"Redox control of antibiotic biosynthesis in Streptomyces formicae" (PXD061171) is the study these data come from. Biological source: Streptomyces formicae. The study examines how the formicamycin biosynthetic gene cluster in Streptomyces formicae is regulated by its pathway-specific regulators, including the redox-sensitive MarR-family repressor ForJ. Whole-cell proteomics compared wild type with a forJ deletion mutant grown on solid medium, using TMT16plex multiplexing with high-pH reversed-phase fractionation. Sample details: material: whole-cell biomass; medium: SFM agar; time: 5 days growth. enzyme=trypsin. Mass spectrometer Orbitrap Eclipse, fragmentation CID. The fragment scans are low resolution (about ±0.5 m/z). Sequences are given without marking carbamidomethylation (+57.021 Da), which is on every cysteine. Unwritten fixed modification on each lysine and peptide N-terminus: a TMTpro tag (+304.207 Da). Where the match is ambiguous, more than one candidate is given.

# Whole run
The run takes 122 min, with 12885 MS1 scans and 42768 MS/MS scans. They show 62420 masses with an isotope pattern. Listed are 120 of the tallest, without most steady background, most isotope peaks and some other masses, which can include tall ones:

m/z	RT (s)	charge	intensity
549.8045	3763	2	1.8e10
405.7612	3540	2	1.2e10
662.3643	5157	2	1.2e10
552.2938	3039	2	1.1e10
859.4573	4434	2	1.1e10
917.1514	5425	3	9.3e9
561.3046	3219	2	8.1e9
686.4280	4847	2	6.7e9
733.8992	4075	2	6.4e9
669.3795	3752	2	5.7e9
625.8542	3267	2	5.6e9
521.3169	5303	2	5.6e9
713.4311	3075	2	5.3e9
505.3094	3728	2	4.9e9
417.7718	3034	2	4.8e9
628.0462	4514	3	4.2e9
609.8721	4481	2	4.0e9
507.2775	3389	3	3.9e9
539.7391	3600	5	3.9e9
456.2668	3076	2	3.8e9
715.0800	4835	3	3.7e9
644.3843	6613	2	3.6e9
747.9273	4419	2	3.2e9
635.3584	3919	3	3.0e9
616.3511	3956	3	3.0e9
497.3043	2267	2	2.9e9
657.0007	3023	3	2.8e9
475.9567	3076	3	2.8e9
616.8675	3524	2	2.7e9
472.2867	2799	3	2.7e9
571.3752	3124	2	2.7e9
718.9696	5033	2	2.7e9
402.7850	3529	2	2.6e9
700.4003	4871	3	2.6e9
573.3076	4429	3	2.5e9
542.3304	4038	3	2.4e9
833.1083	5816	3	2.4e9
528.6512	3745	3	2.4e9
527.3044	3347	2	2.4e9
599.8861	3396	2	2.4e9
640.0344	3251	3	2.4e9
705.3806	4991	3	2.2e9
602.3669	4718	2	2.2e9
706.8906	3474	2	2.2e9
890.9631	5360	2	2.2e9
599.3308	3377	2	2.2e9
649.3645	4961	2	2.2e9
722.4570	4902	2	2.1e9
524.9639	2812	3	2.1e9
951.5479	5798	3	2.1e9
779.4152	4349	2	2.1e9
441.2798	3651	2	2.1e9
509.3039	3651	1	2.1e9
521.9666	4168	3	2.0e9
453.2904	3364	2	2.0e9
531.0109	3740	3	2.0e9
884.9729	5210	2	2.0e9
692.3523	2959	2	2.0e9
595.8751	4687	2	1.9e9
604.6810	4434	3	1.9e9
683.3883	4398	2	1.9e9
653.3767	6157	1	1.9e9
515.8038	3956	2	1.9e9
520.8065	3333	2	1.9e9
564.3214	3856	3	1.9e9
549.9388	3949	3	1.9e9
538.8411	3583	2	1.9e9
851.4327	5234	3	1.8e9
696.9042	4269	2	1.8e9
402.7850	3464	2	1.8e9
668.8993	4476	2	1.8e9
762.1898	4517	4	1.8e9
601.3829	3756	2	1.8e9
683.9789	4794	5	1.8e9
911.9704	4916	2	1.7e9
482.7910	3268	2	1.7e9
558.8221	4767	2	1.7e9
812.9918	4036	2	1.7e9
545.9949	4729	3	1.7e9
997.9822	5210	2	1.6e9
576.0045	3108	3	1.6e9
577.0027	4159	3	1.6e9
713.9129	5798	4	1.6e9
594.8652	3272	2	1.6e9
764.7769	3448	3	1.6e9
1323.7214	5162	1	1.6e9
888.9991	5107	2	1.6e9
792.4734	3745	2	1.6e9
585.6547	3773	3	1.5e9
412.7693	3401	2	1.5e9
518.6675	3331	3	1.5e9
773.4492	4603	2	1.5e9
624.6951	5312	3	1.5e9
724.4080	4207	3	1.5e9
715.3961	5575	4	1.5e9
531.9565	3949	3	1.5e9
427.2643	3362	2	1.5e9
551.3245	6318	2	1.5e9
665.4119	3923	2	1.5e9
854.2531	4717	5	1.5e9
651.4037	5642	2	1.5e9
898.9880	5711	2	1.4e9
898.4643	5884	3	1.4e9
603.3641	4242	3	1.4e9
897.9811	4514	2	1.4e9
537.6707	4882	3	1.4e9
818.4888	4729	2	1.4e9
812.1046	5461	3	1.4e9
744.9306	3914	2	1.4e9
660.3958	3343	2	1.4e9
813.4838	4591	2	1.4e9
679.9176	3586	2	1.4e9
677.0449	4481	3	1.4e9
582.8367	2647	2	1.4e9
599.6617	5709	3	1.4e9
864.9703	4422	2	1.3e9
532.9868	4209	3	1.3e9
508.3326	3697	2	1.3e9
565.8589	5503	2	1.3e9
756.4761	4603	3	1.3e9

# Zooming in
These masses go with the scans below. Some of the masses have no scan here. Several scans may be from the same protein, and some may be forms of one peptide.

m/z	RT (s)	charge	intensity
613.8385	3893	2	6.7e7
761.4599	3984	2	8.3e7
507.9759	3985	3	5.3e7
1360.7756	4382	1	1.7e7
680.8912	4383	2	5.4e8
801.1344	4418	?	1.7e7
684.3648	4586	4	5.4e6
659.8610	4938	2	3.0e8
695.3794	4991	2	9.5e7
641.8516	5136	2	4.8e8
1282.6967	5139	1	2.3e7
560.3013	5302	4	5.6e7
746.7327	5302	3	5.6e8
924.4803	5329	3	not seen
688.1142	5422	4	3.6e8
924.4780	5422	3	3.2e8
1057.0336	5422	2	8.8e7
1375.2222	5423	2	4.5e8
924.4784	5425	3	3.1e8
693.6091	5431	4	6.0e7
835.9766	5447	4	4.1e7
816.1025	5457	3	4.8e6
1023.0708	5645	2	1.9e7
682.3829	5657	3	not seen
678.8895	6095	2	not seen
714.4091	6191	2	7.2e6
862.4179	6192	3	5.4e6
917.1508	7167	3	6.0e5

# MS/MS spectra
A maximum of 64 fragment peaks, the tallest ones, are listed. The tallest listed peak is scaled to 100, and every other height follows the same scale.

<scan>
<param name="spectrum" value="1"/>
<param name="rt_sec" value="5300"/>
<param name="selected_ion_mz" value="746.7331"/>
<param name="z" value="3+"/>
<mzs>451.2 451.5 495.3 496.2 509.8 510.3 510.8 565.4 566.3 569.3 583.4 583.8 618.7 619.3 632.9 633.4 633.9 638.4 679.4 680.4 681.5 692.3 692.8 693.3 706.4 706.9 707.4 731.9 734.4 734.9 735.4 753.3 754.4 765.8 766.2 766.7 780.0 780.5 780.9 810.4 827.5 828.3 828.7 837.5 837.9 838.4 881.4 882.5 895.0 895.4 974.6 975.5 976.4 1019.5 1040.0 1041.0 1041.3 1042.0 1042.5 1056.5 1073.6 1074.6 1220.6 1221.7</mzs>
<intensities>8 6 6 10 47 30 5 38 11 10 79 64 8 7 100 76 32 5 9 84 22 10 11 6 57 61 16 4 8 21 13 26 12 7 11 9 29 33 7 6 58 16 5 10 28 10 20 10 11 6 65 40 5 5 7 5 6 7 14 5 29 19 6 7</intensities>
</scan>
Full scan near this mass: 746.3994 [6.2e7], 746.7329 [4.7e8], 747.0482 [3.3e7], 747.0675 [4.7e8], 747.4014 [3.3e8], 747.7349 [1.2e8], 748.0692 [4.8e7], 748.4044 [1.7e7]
Call: VFSDQHFVFFN[+0.9840]NK (confidence 0.95)
Peak labels: 496.2 [y9 3+], 509.8 [b6 2+], 565.4 [y2], 566.3 [y2 isotope], 583.4 [b7 2+], 632.9 [b8 2+], 638.4 [b3], 679.4 [y8 2+], 680.4 [y3], 681.5 [y3 isotope], 706.4 [b9 2+], 735.4 [b4-H2O], 753.3 [b4], 754.4 [b4 isotope], 780.0 [b10 2+], 810.4 [y4-NH3], 827.5 [y4], 828.3 [y4 isotope], 837.9 [b11 2+], 881.4 [b5], 882.5 [b5 isotope], 974.6 [y5], 975.5 [y5 isotope], 1073.6 [y6], 1074.6 [y6 isotope], 1220.6 [y7]

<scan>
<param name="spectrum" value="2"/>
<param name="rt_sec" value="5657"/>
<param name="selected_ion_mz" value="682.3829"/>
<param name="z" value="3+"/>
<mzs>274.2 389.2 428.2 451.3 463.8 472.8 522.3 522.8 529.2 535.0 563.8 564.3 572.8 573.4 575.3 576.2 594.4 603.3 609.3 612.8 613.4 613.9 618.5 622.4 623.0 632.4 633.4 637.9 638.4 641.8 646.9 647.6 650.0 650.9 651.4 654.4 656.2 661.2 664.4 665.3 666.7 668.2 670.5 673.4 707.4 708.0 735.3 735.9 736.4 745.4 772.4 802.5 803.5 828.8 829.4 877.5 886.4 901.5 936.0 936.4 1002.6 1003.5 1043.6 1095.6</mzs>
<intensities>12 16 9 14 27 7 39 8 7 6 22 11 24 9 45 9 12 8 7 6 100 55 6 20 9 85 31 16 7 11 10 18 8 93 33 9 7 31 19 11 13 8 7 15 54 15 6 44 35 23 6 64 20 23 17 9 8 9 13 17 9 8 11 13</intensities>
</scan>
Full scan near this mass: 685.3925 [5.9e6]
Call: EAPGLTAVTVGLGWDVR (confidence 0.99)
Peak labels: 274.2 [y2], 389.2 [y3], 451.3 [y8 2+], 472.8 [b7 2+], 522.3 [b8 2+], 572.8 [b9 2+], 575.3 [y4], 576.2 [y4 isotope], 613.4 [b10-H2O 2+], 622.4 [b10 2+], 632.4 [y5], 633.4 [y5 isotope], 650.9 [b11 2+], 707.4 [b12 2+], 735.9 [b13 2+], 745.4 [y6], 772.4 [b5], 802.5 [y7], 803.5 [y7 isotope], 877.5 [b15-H2O 2+], 886.4 [b15 2+], 901.5 [y8], 936.0 [b16 2+], 1002.6 [y9], 1003.5 [y9 isotope], 1043.6 [b8]

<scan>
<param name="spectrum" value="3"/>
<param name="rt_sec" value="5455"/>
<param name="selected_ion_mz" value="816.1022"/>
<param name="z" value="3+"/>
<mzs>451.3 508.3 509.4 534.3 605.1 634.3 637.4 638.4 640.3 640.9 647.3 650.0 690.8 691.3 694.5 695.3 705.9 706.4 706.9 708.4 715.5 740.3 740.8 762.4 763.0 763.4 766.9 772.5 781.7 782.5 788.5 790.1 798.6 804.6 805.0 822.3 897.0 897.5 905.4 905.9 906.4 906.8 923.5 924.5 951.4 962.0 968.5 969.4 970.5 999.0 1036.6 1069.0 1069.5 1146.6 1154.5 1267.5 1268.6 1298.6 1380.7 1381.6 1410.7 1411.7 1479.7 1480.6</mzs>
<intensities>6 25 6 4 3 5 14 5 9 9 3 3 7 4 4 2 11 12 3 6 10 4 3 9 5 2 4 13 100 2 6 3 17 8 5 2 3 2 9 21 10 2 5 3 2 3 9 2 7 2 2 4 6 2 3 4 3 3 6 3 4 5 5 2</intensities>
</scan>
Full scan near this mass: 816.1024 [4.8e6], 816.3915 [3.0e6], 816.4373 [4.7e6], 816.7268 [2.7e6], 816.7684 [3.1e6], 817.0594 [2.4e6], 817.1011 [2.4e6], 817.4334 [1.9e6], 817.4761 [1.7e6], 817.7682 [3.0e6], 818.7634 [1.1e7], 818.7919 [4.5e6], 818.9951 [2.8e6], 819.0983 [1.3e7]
Call: GTDFDLDASAILTNAEGK (confidence 0.90)
Peak labels: 451.3 [y1], 508.3 [y2], 509.4 [y2 isotope], 637.4 [y3], 638.4 [y3 isotope], 640.3 [b10-H2O 2+], 705.9 [b11 2+], 708.4 [y4], 762.4 [b12 2+], 905.9 [b15 2+], 906.4 [y6-NH3], 923.5 [y6], 924.5 [y6 isotope], 1036.6 [y7], 1410.7 [b11]

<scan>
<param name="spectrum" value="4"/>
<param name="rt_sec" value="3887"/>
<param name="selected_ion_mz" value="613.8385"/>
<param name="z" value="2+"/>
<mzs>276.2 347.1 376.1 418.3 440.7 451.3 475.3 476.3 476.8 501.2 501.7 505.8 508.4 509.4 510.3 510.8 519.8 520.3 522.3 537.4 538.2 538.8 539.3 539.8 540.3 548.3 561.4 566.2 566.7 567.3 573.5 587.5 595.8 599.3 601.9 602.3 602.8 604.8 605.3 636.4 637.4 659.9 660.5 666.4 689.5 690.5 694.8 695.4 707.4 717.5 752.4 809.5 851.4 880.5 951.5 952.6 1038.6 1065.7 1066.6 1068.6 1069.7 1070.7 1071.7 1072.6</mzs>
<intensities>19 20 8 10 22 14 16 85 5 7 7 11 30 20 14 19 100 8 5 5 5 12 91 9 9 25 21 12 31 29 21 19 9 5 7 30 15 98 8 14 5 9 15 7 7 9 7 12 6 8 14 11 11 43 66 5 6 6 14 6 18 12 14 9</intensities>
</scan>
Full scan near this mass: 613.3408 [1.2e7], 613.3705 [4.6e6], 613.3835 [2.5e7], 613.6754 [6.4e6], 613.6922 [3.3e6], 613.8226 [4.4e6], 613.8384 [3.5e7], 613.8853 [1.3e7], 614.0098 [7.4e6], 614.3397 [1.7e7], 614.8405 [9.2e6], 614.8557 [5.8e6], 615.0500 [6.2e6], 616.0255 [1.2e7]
Call: AVGQGYASGL (confidence 0.99)
Peak labels: 276.2 [y3], 347.1 [y4], 475.3 [b2], 510.3 [y5], 567.3 [y6], 604.8 [precursor-H2O 2+], 660.5 [b4], 689.5 [a5], 695.4 [y7], 717.5 [b5], 752.4 [y8], 851.4 [y9], 880.5 [b6], 951.5 [b7], 952.6 [b7 isotope], 1038.6 [b8]

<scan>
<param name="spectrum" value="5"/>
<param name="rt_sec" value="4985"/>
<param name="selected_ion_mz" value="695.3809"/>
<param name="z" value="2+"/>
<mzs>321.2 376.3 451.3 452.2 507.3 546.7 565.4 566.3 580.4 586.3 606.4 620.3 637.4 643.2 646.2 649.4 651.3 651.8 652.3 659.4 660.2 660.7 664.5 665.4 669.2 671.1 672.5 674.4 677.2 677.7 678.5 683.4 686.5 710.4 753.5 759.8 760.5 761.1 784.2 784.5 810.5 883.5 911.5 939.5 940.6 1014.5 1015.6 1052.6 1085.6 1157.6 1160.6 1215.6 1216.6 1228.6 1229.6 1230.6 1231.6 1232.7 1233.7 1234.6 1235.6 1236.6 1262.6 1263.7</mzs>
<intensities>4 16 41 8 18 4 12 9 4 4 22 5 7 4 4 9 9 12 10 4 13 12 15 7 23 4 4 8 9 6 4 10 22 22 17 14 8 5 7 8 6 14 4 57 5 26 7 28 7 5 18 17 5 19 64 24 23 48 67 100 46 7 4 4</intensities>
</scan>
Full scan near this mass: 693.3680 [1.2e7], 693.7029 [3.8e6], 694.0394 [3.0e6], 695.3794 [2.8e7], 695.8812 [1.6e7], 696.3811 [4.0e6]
Call: AMVFGELYR (confidence 0.99)
Peak labels: 321.2 [y2-NH3], 376.3 [b1], 451.3 [y3], 452.2 [y3 isotope], 507.3 [b2], 580.4 [y4], 606.4 [b3], 620.3 [y5-NH3], 637.4 [y5], 686.5 [precursor-H2O 2+], 753.5 [b4], 784.5 [y6], 810.5 [b5], 883.5 [y7], 911.5 [a6], 939.5 [b6], 940.6 [b6 isotope], 1014.5 [y8], 1015.6 [y8 isotope], 1052.6 [b7], 1215.6 [b8], 1216.6 [b8 isotope]

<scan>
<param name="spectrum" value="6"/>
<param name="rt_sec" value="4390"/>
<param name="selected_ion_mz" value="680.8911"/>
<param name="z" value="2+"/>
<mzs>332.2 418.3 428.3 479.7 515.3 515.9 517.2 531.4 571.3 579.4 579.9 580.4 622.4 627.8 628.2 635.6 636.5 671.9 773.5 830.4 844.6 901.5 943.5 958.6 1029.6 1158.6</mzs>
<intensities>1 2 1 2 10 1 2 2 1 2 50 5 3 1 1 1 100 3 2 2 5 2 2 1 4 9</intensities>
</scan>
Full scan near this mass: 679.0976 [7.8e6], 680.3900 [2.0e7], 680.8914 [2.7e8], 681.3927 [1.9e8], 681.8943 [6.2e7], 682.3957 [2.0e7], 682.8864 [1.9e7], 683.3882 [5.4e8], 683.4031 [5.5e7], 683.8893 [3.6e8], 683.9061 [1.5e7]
Call: ILNQAGGAEIA (confidence 0.90)
Peak labels: 332.2 [y3], 418.3 [b1], 515.3 [b8 2+], 531.4 [b2], 671.9 [precursor-H2O 2+], 773.5 [b4], 844.6 [b5], 901.5 [b6], 958.6 [b7], 1029.6 [b8], 1158.6 [b9]

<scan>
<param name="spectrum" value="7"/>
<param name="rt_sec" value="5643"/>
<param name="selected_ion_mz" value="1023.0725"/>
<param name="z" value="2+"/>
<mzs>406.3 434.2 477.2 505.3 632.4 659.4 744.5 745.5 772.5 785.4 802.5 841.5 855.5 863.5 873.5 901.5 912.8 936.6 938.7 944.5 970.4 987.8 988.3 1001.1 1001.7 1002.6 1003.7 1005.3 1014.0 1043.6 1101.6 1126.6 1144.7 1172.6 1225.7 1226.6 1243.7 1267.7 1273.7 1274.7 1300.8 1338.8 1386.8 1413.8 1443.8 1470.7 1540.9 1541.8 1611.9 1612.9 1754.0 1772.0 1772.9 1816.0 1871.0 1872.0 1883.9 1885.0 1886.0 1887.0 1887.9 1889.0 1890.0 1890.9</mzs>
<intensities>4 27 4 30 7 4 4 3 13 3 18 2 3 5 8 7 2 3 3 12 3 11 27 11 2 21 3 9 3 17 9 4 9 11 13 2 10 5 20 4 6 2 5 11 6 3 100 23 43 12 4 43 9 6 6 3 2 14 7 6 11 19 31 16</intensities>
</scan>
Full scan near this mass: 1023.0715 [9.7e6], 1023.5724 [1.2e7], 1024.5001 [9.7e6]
Same neutral mass as scan 2, in a different charge state and at about the same time. Shared peaks include that scan's b5, b8, y5, y6, y7, y8 and y9.
Call: EAPGLTAVTVGLGWDVR (confidence 0.99)
Peak labels: 406.3 [a1], 434.2 [b1], 477.2 [a2], 505.3 [b2], 632.4 [y5], 659.4 [b4], 744.5 [a5], 745.5 [y6], 772.5 [b5], 785.4 [y7-NH3], 802.5 [y7], 855.5 [b6-H2O], 873.5 [b6], 901.5 [y8], 944.5 [b7], 1002.6 [y9], 1003.7 [y9 isotope], 1014.0 [precursor-H2O 2+], 1043.6 [b8], 1101.6 [y10], 1126.6 [b9-H2O], 1144.7 [b9], 1172.6 [y11], 1225.7 [b10-H2O], 1226.6 [b10-H2O isotope], 1243.7 [b10], 1273.7 [y12], 1274.7 [y12 isotope], 1300.8 [b11], 1386.8 [y13], 1413.8 [b12], 1443.8 [y14], 1470.7 [b13], 1540.9 [y15], 1541.8 [y15 isotope], 1611.9 [y16], 1612.9 [y16 isotope], 1754.0 [b15-H2O], 1772.0 [b15], 1772.9 [b15 isotope], 1871.0 [b16], 1872.0 [b16 isotope]

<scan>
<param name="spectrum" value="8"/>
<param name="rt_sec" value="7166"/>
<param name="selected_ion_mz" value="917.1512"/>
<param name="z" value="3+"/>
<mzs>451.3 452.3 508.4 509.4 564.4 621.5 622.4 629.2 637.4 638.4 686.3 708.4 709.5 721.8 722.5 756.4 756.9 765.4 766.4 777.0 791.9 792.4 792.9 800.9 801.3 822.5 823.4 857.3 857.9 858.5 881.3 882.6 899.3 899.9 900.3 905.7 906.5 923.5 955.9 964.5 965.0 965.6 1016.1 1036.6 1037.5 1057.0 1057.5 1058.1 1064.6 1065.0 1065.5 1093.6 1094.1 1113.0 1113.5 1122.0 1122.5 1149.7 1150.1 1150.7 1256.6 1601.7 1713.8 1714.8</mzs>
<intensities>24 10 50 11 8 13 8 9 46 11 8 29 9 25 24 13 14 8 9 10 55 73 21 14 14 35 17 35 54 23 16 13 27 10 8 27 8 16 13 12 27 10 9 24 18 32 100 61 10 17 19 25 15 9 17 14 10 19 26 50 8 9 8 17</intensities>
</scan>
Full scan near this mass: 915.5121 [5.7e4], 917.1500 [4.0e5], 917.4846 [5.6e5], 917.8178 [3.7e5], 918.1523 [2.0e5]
Against scan 3, this peptide measures about 303.15 Da heavier. Recurring here: that scan's y1, y2, y3, y4, y6 and y7. Shifted by that mass, divided by the ion's charge: that scan's b11 to 1713.8 (b14 here), b11 2+ to 857.9 (b14 2+ here), b15 2+ to 1057.5 (b18 2+ here).
Call: TTTGTDFDLDASAILTNAEGK (confidence 0.99)
Peak labels: 451.3 [y1], 508.4 [y2], 509.4 [y2 isotope], 637.4 [y3], 638.4 [y3 isotope], 686.3 [b10 2+], 708.4 [y4], 709.5 [y4 isotope], 721.8 [b11 2+], 756.4 [b12-H2O 2+], 765.4 [b12 2+], 766.4 [b5], 791.9 [b13-H2O 2+], 800.9 [b13 2+], 822.5 [y5], 823.4 [y5 isotope], 857.9 [b14 2+], 881.3 [b6], 923.5 [y6], 965.0 [b16 2+], 1036.6 [y7], 1037.5 [y7 isotope], 1057.5 [b18 2+], 1122.5 [y19 2+], 1149.7 [y8], 1150.1 [b20 2+], 1256.6 [b9], 1713.8 [b14]

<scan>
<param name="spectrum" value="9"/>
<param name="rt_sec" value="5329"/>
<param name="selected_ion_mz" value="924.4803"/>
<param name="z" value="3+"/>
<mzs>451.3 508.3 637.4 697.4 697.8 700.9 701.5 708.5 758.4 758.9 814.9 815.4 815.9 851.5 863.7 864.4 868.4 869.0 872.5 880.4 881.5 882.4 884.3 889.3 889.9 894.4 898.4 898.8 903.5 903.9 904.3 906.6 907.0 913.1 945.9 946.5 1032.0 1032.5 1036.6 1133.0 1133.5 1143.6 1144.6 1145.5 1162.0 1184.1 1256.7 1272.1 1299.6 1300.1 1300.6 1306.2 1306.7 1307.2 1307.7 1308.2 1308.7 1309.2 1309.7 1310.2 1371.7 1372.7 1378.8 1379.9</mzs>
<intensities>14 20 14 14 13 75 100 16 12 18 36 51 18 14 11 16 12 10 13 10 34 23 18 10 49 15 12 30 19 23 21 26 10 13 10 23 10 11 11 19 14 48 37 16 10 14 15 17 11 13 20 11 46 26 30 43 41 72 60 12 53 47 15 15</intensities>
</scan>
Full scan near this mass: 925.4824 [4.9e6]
Against scan 8, this peptide measures about 21.99 Da heavier. Recurring here: that scan's b6, b9, y1, y2, y3, y4 and y7. Shifted by that mass, divided by the ion's charge: that scan's b10 2+ to 697.4.
Call: TTTGTDFDLDASAILTNAEGK with a sodium ion in place of a proton (+21.982 Da) (unlocalised) (confidence 0.90)
Peak labels: 451.3 [y1], 508.3 [y2], 637.4 [y3], 697.4 [b10 2+], 708.5 [y4], 758.4 [y12 2+], 815.4 [y13 2+], 868.4 [b14 2+], 872.5 [y14 2+], 881.5 [b6], 882.4 [b6 isotope], 946.5 [y15 2+], 1032.5 [b17 2+], 1036.6 [y7], 1133.0 [y19 2+ or b19 2+], 1143.6 [b8], 1144.6 [b8 isotope], 1184.1 [y20 2+], 1256.7 [b9], 1378.8 [y11], 1379.9 [y11 isotope]

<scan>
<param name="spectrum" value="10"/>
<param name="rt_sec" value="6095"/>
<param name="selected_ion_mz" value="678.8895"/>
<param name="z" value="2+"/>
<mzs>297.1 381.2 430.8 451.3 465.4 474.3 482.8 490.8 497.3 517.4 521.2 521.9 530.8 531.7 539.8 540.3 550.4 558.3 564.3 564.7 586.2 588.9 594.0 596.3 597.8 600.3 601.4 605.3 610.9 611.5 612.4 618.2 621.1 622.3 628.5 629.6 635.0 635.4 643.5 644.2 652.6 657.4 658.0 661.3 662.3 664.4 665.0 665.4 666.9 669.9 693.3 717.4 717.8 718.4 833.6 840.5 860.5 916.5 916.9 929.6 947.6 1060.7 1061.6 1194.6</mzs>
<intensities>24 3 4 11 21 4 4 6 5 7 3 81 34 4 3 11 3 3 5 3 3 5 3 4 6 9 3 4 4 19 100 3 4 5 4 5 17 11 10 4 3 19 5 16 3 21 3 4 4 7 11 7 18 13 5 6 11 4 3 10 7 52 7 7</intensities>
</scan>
Call: IVFPVSIYD (confidence 0.99)
Peak labels: 297.1 [y2], 497.3 [y4], 517.4 [b2], 596.3 [y5], 664.4 [b3], 669.9 [precursor-H2O 2+], 693.3 [y6], 840.5 [y7], 860.5 [b5], 929.6 [b6-H2O], 947.6 [b6], 1060.7 [b7], 1061.6 [b7 isotope]

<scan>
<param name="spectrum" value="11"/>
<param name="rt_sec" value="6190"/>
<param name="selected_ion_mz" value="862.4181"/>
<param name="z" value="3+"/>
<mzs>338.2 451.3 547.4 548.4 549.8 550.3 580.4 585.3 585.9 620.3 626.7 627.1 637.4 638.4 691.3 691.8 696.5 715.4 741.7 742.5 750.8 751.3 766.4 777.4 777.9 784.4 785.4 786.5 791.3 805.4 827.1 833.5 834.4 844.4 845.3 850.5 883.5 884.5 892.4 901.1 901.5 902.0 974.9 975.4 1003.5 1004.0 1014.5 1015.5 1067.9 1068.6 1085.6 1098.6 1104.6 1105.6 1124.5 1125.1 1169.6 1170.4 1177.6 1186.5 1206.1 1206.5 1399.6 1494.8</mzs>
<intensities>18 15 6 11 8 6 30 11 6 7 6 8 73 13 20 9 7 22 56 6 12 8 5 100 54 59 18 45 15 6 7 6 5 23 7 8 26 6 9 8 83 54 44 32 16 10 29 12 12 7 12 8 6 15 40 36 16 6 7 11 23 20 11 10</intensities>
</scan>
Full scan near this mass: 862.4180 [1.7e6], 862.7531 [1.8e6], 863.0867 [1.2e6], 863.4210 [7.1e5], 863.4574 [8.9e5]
Against scan 5, the neutral mass is about 1195.49 Da heavier. Recurring here: scan 5's y3, y4, y5, y6, y7 and y8.
Call: YDLSEDAATETAMVFGELYR (confidence 0.99)
Peak labels: 338.2 [y2], 451.3 [y3], 549.8 [b7 2+], 580.4 [y4], 620.3 [y5-NH3], 637.4 [y5], 638.4 [y5 isotope], 691.3 [b10-H2O 2+], 696.5 [b3], 750.8 [b11 2+], 766.4 [y6-H2O], 777.4 [b12-H2O 2+], 784.4 [y6], 785.4 [y6 isotope], 786.5 [b12 2+], 883.5 [y7], 892.4 [b14-H2O 2+], 901.5 [b14 2+], 974.9 [b15 2+], 1003.5 [b16 2+], 1014.5 [y8], 1015.5 [y8 isotope], 1067.9 [b17 2+], 1068.6 [y9-NH3], 1085.6 [y9], 1098.6 [b7], 1124.5 [b18 2+], 1169.6 [b8], 1170.4 [b8 isotope], 1186.5 [y10], 1206.1 [b19 2+], 1399.6 [b10]

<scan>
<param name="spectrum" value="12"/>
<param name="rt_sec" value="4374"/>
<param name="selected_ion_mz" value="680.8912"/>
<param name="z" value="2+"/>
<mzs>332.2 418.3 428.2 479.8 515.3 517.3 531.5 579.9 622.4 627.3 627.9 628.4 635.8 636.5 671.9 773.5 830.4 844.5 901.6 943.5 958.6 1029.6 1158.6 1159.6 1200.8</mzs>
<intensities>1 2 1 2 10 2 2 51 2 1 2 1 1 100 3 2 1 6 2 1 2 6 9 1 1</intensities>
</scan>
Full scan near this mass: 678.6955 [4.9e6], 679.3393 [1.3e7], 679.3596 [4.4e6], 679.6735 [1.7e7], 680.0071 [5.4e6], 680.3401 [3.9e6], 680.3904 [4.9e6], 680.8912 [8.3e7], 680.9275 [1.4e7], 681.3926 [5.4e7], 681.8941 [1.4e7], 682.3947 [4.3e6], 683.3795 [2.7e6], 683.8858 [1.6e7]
Same precursor as scan 6 and at about the same time. The peaks in common include scan 6's b4, b5, b6, b7, b8, b8 2+, b9 and y3.
Call: ILNQAGGAEIA (confidence 0.90)
Peak labels: 332.2 [y3], 418.3 [b1], 515.3 [b8 2+], 517.3 [y6], 671.9 [precursor-H2O 2+], 773.5 [b4], 844.5 [b5], 901.6 [b6], 958.6 [b7], 1029.6 [b8], 1158.6 [b9], 1159.6 [b9 isotope]

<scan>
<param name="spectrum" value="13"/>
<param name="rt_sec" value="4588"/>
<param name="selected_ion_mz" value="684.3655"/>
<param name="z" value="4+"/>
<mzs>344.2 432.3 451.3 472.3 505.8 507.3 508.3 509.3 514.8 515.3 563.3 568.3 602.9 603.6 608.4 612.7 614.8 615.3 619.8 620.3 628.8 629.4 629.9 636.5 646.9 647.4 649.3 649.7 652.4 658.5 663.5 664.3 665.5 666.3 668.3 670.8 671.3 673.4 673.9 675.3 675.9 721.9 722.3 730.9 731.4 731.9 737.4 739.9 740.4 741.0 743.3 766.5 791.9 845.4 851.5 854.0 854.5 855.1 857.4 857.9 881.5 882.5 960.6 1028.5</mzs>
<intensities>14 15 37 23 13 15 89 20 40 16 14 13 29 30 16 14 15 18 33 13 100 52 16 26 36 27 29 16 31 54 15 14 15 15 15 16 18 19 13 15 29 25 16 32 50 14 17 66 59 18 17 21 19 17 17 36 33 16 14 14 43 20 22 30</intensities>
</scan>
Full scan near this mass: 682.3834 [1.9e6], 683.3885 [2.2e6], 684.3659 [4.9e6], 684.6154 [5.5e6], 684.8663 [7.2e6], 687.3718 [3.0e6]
Call: TTTGTDFDLDASAIAVNTQGK (confidence 0.99)
Peak labels: 451.3 [y1], 507.3 [b2], 508.3 [y2], 509.3 [y2 isotope], 603.6 [y9 2+], 608.4 [b3], 636.5 [y3], 646.9 [y10 2+], 721.9 [b11 2+], 737.4 [y4], 739.9 [y12 2+], 766.5 [b5], 851.5 [y5], 854.0 [y14 2+], 857.4 [b14 2+], 881.5 [b6], 882.5 [b6 isotope], 1028.5 [b7]

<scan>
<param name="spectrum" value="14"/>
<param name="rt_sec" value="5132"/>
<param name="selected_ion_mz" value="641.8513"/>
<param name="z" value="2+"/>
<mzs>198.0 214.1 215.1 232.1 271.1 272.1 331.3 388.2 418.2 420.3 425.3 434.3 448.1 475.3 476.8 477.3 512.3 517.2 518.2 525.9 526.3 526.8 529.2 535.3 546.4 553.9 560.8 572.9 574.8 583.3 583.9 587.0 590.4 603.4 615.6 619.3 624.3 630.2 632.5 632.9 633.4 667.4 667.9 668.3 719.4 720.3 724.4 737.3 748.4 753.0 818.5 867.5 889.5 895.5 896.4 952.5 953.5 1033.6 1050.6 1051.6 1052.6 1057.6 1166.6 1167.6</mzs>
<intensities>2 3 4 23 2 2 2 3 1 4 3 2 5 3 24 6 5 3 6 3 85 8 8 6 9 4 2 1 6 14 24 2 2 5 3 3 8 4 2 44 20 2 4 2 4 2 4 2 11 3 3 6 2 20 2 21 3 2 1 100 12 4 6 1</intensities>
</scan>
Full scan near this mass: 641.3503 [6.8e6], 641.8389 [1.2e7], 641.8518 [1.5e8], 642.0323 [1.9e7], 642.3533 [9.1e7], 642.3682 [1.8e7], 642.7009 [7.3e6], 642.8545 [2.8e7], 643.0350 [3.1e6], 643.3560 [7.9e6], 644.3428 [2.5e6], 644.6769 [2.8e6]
Call: GIASDFGVNV (confidence 0.99)
Peak labels: 214.1 [y2-H2O], 215.1 [y2-NH3], 232.1 [y2], 331.3 [y3], 388.2 [y4], 475.3 [b2], 535.3 [y5], 546.4 [b3], 632.9 [precursor-H2O 2+], 633.4 [b4], 719.4 [y7-H2O], 748.4 [b5], 867.5 [a6], 895.5 [b6], 896.4 [b6 isotope], 952.5 [b7], 953.5 [b7 isotope], 1033.6 [b8-H2O], 1051.6 [b8], 1052.6 [b8 isotope]

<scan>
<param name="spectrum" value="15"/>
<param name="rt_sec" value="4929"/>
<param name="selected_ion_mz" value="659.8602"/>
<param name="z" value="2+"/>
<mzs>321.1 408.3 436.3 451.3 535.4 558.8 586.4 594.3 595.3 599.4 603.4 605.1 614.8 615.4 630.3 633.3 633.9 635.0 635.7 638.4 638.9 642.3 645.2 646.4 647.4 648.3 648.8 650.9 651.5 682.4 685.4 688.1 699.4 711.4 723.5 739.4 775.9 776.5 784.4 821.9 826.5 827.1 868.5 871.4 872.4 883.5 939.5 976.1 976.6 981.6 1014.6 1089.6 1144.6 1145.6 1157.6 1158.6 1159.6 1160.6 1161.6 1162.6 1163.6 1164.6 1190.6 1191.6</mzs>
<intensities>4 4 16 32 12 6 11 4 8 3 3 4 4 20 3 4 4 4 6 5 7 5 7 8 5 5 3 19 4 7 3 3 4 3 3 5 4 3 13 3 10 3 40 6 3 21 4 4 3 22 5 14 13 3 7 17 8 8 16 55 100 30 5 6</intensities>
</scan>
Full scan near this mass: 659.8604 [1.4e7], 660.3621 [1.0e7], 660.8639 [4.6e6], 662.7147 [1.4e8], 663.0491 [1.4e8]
Against scan 5, this peptide measures about 71.04 Da lighter. Recurring here: scan 5's y3, y6 and y7. Moved by the same mass: that scan's b2 to 436.3 (b1 here), b3 to 535.4 (b2 here), b4 to 682.4 (b3 here), b5 to 739.4 (b4 here), b6 to 868.5 (b5 here).
Call: MVFGELYR (confidence 0.99)
Peak labels: 321.1 [y2-NH3], 408.3 [a1], 436.3 [b1], 451.3 [y3], 535.4 [b2], 650.9 [precursor-H2O 2+], 682.4 [b3], 739.4 [b4], 784.4 [y6], 868.5 [b5], 883.5 [y7], 981.6 [b6], 1144.6 [b7], 1145.6 [b7 isotope]

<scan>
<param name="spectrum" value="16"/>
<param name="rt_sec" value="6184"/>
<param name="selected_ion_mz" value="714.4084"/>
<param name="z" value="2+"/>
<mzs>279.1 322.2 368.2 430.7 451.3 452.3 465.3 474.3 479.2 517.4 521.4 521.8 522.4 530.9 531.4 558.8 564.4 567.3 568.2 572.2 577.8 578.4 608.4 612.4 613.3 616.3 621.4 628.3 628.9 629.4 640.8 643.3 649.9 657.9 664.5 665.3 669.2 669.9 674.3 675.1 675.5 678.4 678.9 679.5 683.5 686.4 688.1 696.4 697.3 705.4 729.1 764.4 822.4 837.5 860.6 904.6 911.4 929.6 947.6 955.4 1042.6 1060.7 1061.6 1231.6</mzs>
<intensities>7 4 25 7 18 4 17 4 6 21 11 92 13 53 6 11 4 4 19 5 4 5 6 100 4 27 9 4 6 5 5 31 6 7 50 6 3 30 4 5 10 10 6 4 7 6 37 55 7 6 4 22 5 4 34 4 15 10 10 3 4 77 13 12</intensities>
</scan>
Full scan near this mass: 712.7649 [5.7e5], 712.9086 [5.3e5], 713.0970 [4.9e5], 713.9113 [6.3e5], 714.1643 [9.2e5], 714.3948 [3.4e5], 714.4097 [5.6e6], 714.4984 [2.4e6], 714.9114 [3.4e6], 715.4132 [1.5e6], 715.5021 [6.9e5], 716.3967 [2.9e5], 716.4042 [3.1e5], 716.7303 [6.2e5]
Relative to scan 10, this peptide measures about 71.04 Da heavier. The peaks in common include scan 10's b2, b3, b5, b6 and b7. Moved by the same mass: that scan's y2 to 368.2 (y3 here), y4 to 568.2 (y5 here), y6 to 764.4 (y7 here), y7 to 911.4 (y8 here).
Call: IVFPVSIYDA (confidence 0.99)
Peak labels: 368.2 [y3], 517.4 [b2], 568.2 [y5], 664.5 [b3], 665.3 [b3 isotope], 764.4 [y7], 860.6 [b5], 911.4 [y8], 929.6 [b6-H2O], 947.6 [b6], 1042.6 [b7-H2O], 1060.7 [b7], 1061.6 [b7 isotope]

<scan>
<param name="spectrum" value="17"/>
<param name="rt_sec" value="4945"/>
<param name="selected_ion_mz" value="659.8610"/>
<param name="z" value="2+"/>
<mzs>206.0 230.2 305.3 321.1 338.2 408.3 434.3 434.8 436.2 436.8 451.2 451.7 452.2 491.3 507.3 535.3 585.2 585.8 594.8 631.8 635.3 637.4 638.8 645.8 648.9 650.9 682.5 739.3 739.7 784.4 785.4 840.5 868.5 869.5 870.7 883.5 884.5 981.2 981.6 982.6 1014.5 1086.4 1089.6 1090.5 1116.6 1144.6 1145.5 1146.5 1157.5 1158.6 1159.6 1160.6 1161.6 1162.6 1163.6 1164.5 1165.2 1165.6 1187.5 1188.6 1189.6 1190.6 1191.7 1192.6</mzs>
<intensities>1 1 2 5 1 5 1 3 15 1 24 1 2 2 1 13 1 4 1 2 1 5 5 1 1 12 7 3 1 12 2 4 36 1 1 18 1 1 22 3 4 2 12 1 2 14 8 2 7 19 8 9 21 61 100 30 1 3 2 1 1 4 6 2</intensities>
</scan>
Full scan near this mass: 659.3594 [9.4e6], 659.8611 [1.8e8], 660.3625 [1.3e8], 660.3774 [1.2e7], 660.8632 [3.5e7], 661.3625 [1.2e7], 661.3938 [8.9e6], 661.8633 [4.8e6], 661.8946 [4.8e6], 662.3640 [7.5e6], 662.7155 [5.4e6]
The same precursor as scan 15 and at about the same time. Shared peaks include scan 15's b3, b4, b5, b6, b7, y3, y6 and y7.
Call: MVFGELYR (confidence 0.99)
Peak labels: 321.1 [y2-NH3], 338.2 [y2], 408.3 [a1], 436.2 [b1], 451.2 [y3], 535.3 [b2], 637.4 [y5], 650.9 [precursor-H2O 2+], 682.5 [b3], 739.3 [b4], 784.4 [y6], 785.4 [y6 isotope], 840.5 [a5], 868.5 [b5], 869.5 [b5 isotope], 883.5 [y7], 884.5 [y7 isotope], 981.6 [b6], 982.6 [b6 isotope], 1144.6 [b7], 1145.5 [b7 isotope]

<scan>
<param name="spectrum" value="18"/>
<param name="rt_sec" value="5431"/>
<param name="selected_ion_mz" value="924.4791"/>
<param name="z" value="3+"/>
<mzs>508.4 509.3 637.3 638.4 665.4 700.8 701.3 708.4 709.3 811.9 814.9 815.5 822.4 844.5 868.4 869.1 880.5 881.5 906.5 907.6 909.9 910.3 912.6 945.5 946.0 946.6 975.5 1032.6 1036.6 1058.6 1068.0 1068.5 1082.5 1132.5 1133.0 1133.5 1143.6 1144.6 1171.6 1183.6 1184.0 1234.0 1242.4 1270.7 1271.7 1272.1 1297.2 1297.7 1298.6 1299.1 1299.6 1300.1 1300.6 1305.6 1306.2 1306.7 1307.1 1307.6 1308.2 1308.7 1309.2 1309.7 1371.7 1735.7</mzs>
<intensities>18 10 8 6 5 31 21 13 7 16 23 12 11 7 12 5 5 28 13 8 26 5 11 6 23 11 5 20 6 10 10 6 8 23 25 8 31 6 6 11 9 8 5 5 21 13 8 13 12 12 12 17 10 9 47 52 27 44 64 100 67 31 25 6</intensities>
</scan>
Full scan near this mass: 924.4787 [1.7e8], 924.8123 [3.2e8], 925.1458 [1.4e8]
Call: not identified

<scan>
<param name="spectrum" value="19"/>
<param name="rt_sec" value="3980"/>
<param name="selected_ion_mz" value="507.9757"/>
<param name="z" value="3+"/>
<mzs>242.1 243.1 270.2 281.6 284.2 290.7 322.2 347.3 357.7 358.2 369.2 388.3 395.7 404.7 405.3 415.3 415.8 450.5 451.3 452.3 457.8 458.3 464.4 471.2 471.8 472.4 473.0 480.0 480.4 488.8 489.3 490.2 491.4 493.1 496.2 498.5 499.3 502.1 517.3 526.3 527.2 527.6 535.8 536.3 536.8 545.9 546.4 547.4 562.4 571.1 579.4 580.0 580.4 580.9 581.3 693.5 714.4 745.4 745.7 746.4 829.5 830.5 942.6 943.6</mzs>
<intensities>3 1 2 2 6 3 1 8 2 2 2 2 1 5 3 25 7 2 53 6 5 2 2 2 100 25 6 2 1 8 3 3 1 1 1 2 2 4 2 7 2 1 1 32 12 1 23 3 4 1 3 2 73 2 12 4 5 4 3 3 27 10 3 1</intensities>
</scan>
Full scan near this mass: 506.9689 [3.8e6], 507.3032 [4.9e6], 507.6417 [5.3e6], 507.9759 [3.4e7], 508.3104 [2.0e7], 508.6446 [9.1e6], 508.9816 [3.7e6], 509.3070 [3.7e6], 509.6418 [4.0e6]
Call: AGLPADIEK (confidence 0.99)
Peak labels: 290.7 [y2 2+], 347.3 [y3 2+], 404.7 [y4 2+], 415.3 [b2-H2O or b6 2+], 451.3 [y1], 452.3 [y1 isotope], 471.8 [b7 2+], 488.8 [y6 2+], 536.3 [b8 2+], 546.4 [b3], 547.4 [b3 isotope], 562.4 [y2-H2O], 580.4 [y2], 693.5 [y3], 714.4 [b5], 829.5 [b6], 830.5 [b6 isotope], 942.6 [b7], 943.6 [b7 isotope]

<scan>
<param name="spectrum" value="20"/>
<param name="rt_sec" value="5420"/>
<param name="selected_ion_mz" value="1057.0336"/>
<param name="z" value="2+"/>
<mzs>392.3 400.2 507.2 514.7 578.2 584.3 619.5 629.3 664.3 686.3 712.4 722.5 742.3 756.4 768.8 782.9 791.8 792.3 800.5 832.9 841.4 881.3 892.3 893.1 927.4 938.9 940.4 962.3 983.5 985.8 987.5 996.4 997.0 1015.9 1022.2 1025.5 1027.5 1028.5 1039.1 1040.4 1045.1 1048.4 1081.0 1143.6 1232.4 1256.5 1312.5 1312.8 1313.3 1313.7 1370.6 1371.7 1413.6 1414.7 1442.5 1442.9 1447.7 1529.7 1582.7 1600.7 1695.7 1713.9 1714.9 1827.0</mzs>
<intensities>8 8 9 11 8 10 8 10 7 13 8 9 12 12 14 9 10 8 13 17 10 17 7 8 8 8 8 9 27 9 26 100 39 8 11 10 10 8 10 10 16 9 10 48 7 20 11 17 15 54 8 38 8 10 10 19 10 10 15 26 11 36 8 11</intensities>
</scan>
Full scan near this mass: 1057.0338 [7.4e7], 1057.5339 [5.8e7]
Call: TTTGTDFDLDASAIAVNP (confidence 0.99)
Peak labels: 400.2 [y4], 507.2 [b2], 584.3 [y6], 742.3 [y8], 881.3 [b6], 1143.6 [b8], 1232.4 [y12], 1256.5 [b9], 1371.7 [b10], 1414.7 [a11], 1442.9 [b11], 1529.7 [b12], 1582.7 [b13-H2O], 1600.7 [b13], 1695.7 [b14-H2O], 1713.9 [b14], 1714.9 [b14 isotope]

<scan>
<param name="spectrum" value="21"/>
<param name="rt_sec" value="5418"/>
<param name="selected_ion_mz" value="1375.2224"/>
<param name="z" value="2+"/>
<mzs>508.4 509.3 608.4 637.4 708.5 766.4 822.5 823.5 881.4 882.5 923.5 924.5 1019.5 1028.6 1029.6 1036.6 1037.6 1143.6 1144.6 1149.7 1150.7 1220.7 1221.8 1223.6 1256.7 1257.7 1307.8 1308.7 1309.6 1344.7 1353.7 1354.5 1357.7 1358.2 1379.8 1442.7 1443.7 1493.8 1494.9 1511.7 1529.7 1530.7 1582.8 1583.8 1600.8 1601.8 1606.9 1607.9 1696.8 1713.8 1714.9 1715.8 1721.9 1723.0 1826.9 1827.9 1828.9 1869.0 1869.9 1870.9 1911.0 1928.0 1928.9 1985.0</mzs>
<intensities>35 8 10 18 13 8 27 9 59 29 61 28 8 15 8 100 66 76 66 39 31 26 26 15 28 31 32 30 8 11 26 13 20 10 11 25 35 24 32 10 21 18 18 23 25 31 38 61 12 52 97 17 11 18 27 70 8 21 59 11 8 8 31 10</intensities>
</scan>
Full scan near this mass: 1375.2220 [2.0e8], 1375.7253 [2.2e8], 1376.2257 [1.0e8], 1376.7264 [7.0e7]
The same neutral mass as scan 8, in a different charge state, but 29 min earlier. Shared peaks include scan 8's b14, y2, y3, y4, y5, y6, y7 and y8.
Call: TTTGTDFDLDASAILTNAEGK (confidence 0.99)
Peak labels: 508.4 [y2], 509.3 [y2 isotope], 608.4 [b3], 637.4 [y3], 708.5 [y4], 766.4 [b5], 822.5 [y5], 823.5 [y5 isotope], 881.4 [b6], 882.5 [b6 isotope], 923.5 [y6], 924.5 [y6 isotope], 1019.5 [y7-NH3], 1028.6 [b7], 1029.6 [b7 isotope], 1036.6 [y7], 1037.6 [y7 isotope], 1143.6 [b8], 1144.6 [b8 isotope], 1149.7 [y8], 1150.7 [y8 isotope], 1220.7 [y9], 1256.7 [b9], 1307.8 [y10], 1308.7 [y10 isotope], 1353.7 [b10-H2O], 1354.5 [b10-H2O isotope], 1442.7 [b11], 1493.8 [y12], 1511.7 [b12-H2O], 1529.7 [b12], 1530.7 [b12 isotope], 1582.8 [b13-H2O], 1600.8 [b13], 1606.9 [y13], 1713.8 [b14], 1721.9 [y14], 1826.9 [b15], 1869.0 [y15], 1928.0 [b16]

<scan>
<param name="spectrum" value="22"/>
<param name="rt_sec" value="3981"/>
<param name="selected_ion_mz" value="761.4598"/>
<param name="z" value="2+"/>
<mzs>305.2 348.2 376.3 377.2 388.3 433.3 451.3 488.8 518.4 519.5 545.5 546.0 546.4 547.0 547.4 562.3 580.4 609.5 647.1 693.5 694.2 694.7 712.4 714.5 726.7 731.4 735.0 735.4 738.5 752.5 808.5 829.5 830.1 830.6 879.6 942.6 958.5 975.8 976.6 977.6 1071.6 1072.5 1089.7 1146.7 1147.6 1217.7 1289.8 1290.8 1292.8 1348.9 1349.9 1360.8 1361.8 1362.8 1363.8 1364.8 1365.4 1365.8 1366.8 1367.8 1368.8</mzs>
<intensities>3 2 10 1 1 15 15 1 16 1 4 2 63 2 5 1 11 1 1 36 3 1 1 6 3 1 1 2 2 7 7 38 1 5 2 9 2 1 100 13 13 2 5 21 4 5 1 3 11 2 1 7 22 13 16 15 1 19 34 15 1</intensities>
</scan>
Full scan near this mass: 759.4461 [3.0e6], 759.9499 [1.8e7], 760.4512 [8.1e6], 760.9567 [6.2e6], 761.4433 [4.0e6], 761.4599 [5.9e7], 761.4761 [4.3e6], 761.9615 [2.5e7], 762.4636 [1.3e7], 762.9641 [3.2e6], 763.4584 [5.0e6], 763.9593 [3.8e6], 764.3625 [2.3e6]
The same neutral mass as scan 19, in a different charge state and at about the same time. The peaks in common include that scan's b3, b5, b6, b7, y1, y2 and y3.
Call: AGLPADIEK (confidence 0.99)
Peak labels: 348.2 [a1], 376.3 [b1], 377.2 [b1 isotope], 433.3 [b2], 451.3 [y1], 518.4 [a3], 545.5 [y7 2+], 546.4 [b3], 580.4 [y2], 693.5 [y3], 714.5 [b5], 752.5 [precursor-H2O 2+], 808.5 [y4], 829.5 [b6], 942.6 [b7], 976.6 [y6], 977.6 [y6 isotope], 1071.6 [b8], 1072.5 [b8 isotope], 1089.7 [y7], 1146.7 [y8], 1147.6 [y8 isotope]

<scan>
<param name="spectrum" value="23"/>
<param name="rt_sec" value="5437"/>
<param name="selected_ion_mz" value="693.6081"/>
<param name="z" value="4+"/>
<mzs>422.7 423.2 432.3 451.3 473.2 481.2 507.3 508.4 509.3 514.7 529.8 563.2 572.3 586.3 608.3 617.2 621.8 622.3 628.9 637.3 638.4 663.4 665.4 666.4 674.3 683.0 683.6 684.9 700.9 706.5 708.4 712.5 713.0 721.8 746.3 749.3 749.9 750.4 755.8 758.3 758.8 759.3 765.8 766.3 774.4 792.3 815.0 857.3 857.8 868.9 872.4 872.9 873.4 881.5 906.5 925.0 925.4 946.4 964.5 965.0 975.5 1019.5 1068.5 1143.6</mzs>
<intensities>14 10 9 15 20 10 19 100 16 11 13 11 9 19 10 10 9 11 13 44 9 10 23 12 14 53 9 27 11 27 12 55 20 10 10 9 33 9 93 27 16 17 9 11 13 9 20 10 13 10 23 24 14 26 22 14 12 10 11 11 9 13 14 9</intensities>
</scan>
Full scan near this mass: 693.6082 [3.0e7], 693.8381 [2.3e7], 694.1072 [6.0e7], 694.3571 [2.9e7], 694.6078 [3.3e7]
Call: unknown

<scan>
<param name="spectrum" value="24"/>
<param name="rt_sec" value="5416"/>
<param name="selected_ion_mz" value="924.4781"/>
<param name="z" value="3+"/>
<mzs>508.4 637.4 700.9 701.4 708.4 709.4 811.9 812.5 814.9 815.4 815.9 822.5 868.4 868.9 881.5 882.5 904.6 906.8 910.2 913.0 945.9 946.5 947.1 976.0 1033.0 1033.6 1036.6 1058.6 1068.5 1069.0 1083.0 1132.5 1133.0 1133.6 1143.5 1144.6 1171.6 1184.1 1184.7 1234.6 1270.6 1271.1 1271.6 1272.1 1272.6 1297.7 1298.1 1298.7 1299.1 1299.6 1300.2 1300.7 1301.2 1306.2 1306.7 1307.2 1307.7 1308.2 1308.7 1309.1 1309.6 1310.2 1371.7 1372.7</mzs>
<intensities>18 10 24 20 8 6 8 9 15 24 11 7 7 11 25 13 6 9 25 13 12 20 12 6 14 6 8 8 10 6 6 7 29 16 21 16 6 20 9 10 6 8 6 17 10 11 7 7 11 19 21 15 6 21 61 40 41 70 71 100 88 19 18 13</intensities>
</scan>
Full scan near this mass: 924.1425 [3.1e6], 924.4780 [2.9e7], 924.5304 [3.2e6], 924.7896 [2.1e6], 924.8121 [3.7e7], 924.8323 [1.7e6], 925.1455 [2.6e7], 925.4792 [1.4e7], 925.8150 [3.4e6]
Call: no confident match

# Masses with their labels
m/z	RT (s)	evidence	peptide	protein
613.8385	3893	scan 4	AVGQGYASGL	Tellurium resistance protein TerD (A0A291QB67)
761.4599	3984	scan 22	AGLPADIEK	Tellurium resistance protein TerD (A0A291QB67)
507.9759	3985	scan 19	AGLPADIEK	Tellurium resistance protein TerD (A0A291QB67)
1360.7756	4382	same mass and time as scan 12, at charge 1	ILNQAGGAEIA	Tellurium resistance protein TerD (A0A291QB67)
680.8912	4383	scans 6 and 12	ILNQAGGAEIA	Tellurium resistance protein TerD (A0A291QB67)
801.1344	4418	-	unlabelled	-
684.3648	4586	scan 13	TTTGTDFDLDASAIAVNTQGK	Tellurium resistance protein TerD (A0A291QB67)
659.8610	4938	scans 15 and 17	MVFGELYR	Tellurium resistance protein TerD (A0A291QB67)
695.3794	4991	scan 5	AMVFGELYR	Tellurium resistance protein TerD (A0A291QB67)
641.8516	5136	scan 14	GIASDFGVNV	a variant or close relative of Tellurium resistance protein TerD (A0A291QB67)
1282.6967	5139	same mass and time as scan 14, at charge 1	GIASDFGVNV	a variant or close relative of Tellurium resistance protein TerD (A0A291QB67)
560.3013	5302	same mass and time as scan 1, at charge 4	VFSDQHFVFFN[+0.9840]NK	Tellurium resistance protein TerD (A0A291QB67)
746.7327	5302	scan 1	VFSDQHFVFFN[+0.9840]NK	Tellurium resistance protein TerD (A0A291QB67)
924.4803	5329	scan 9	TTTGTDFDLDASAILTNAEGK with a sodium ion in place of a proton (+21.982 Da) (unlocalised)	a variant or close relative of Tellurium resistance protein TerD (A0A291QB67)
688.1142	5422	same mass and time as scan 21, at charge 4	TTTGTDFDLDASAILTNAEGK	a variant or close relative of Tellurium resistance protein TerD (A0A291QB67)
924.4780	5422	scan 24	unlabelled	-
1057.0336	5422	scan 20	TTTGTDFDLDASAIAVNP	a variant or close relative of Tellurium resistance protein TerD (A0A291QB67)
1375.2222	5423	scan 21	TTTGTDFDLDASAILTNAEGK	a variant or close relative of Tellurium resistance protein TerD (A0A291QB67)
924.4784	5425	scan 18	unlabelled	-
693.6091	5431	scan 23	unlabelled	-
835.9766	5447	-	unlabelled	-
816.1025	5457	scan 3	GTDFDLDASAILTNAEGK	a variant or close relative of Tellurium resistance protein TerD (A0A291QB67)
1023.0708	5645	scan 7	EAPGLTAVTVGLGWDVR	Tellurium resistance protein TerD (A0A291QB67)
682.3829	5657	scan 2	EAPGLTAVTVGLGWDVR	Tellurium resistance protein TerD (A0A291QB67)
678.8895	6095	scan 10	IVFPVSIYD	Tellurium resistance protein TerD (A0A291QB67)
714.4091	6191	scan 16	IVFPVSIYDA	Tellurium resistance protein TerD (A0A291QB67)
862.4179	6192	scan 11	YDLSEDAATETAMVFGELYR	Tellurium resistance protein TerD (A0A291QB67)
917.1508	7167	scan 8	TTTGTDFDLDASAILTNAEGK	a variant or close relative of Tellurium resistance protein TerD (A0A291QB67)

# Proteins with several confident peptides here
- Scans 1, 2, 3, 4, 5, 6, 7, 8, 9, 10, 11, 12, 13, 14, 15, 16, 17, 19, 20, 21 and 22: 15 peptides of Tellurium resistance protein TerD (KY5_3687, A0A291QB67) or of its close relatives.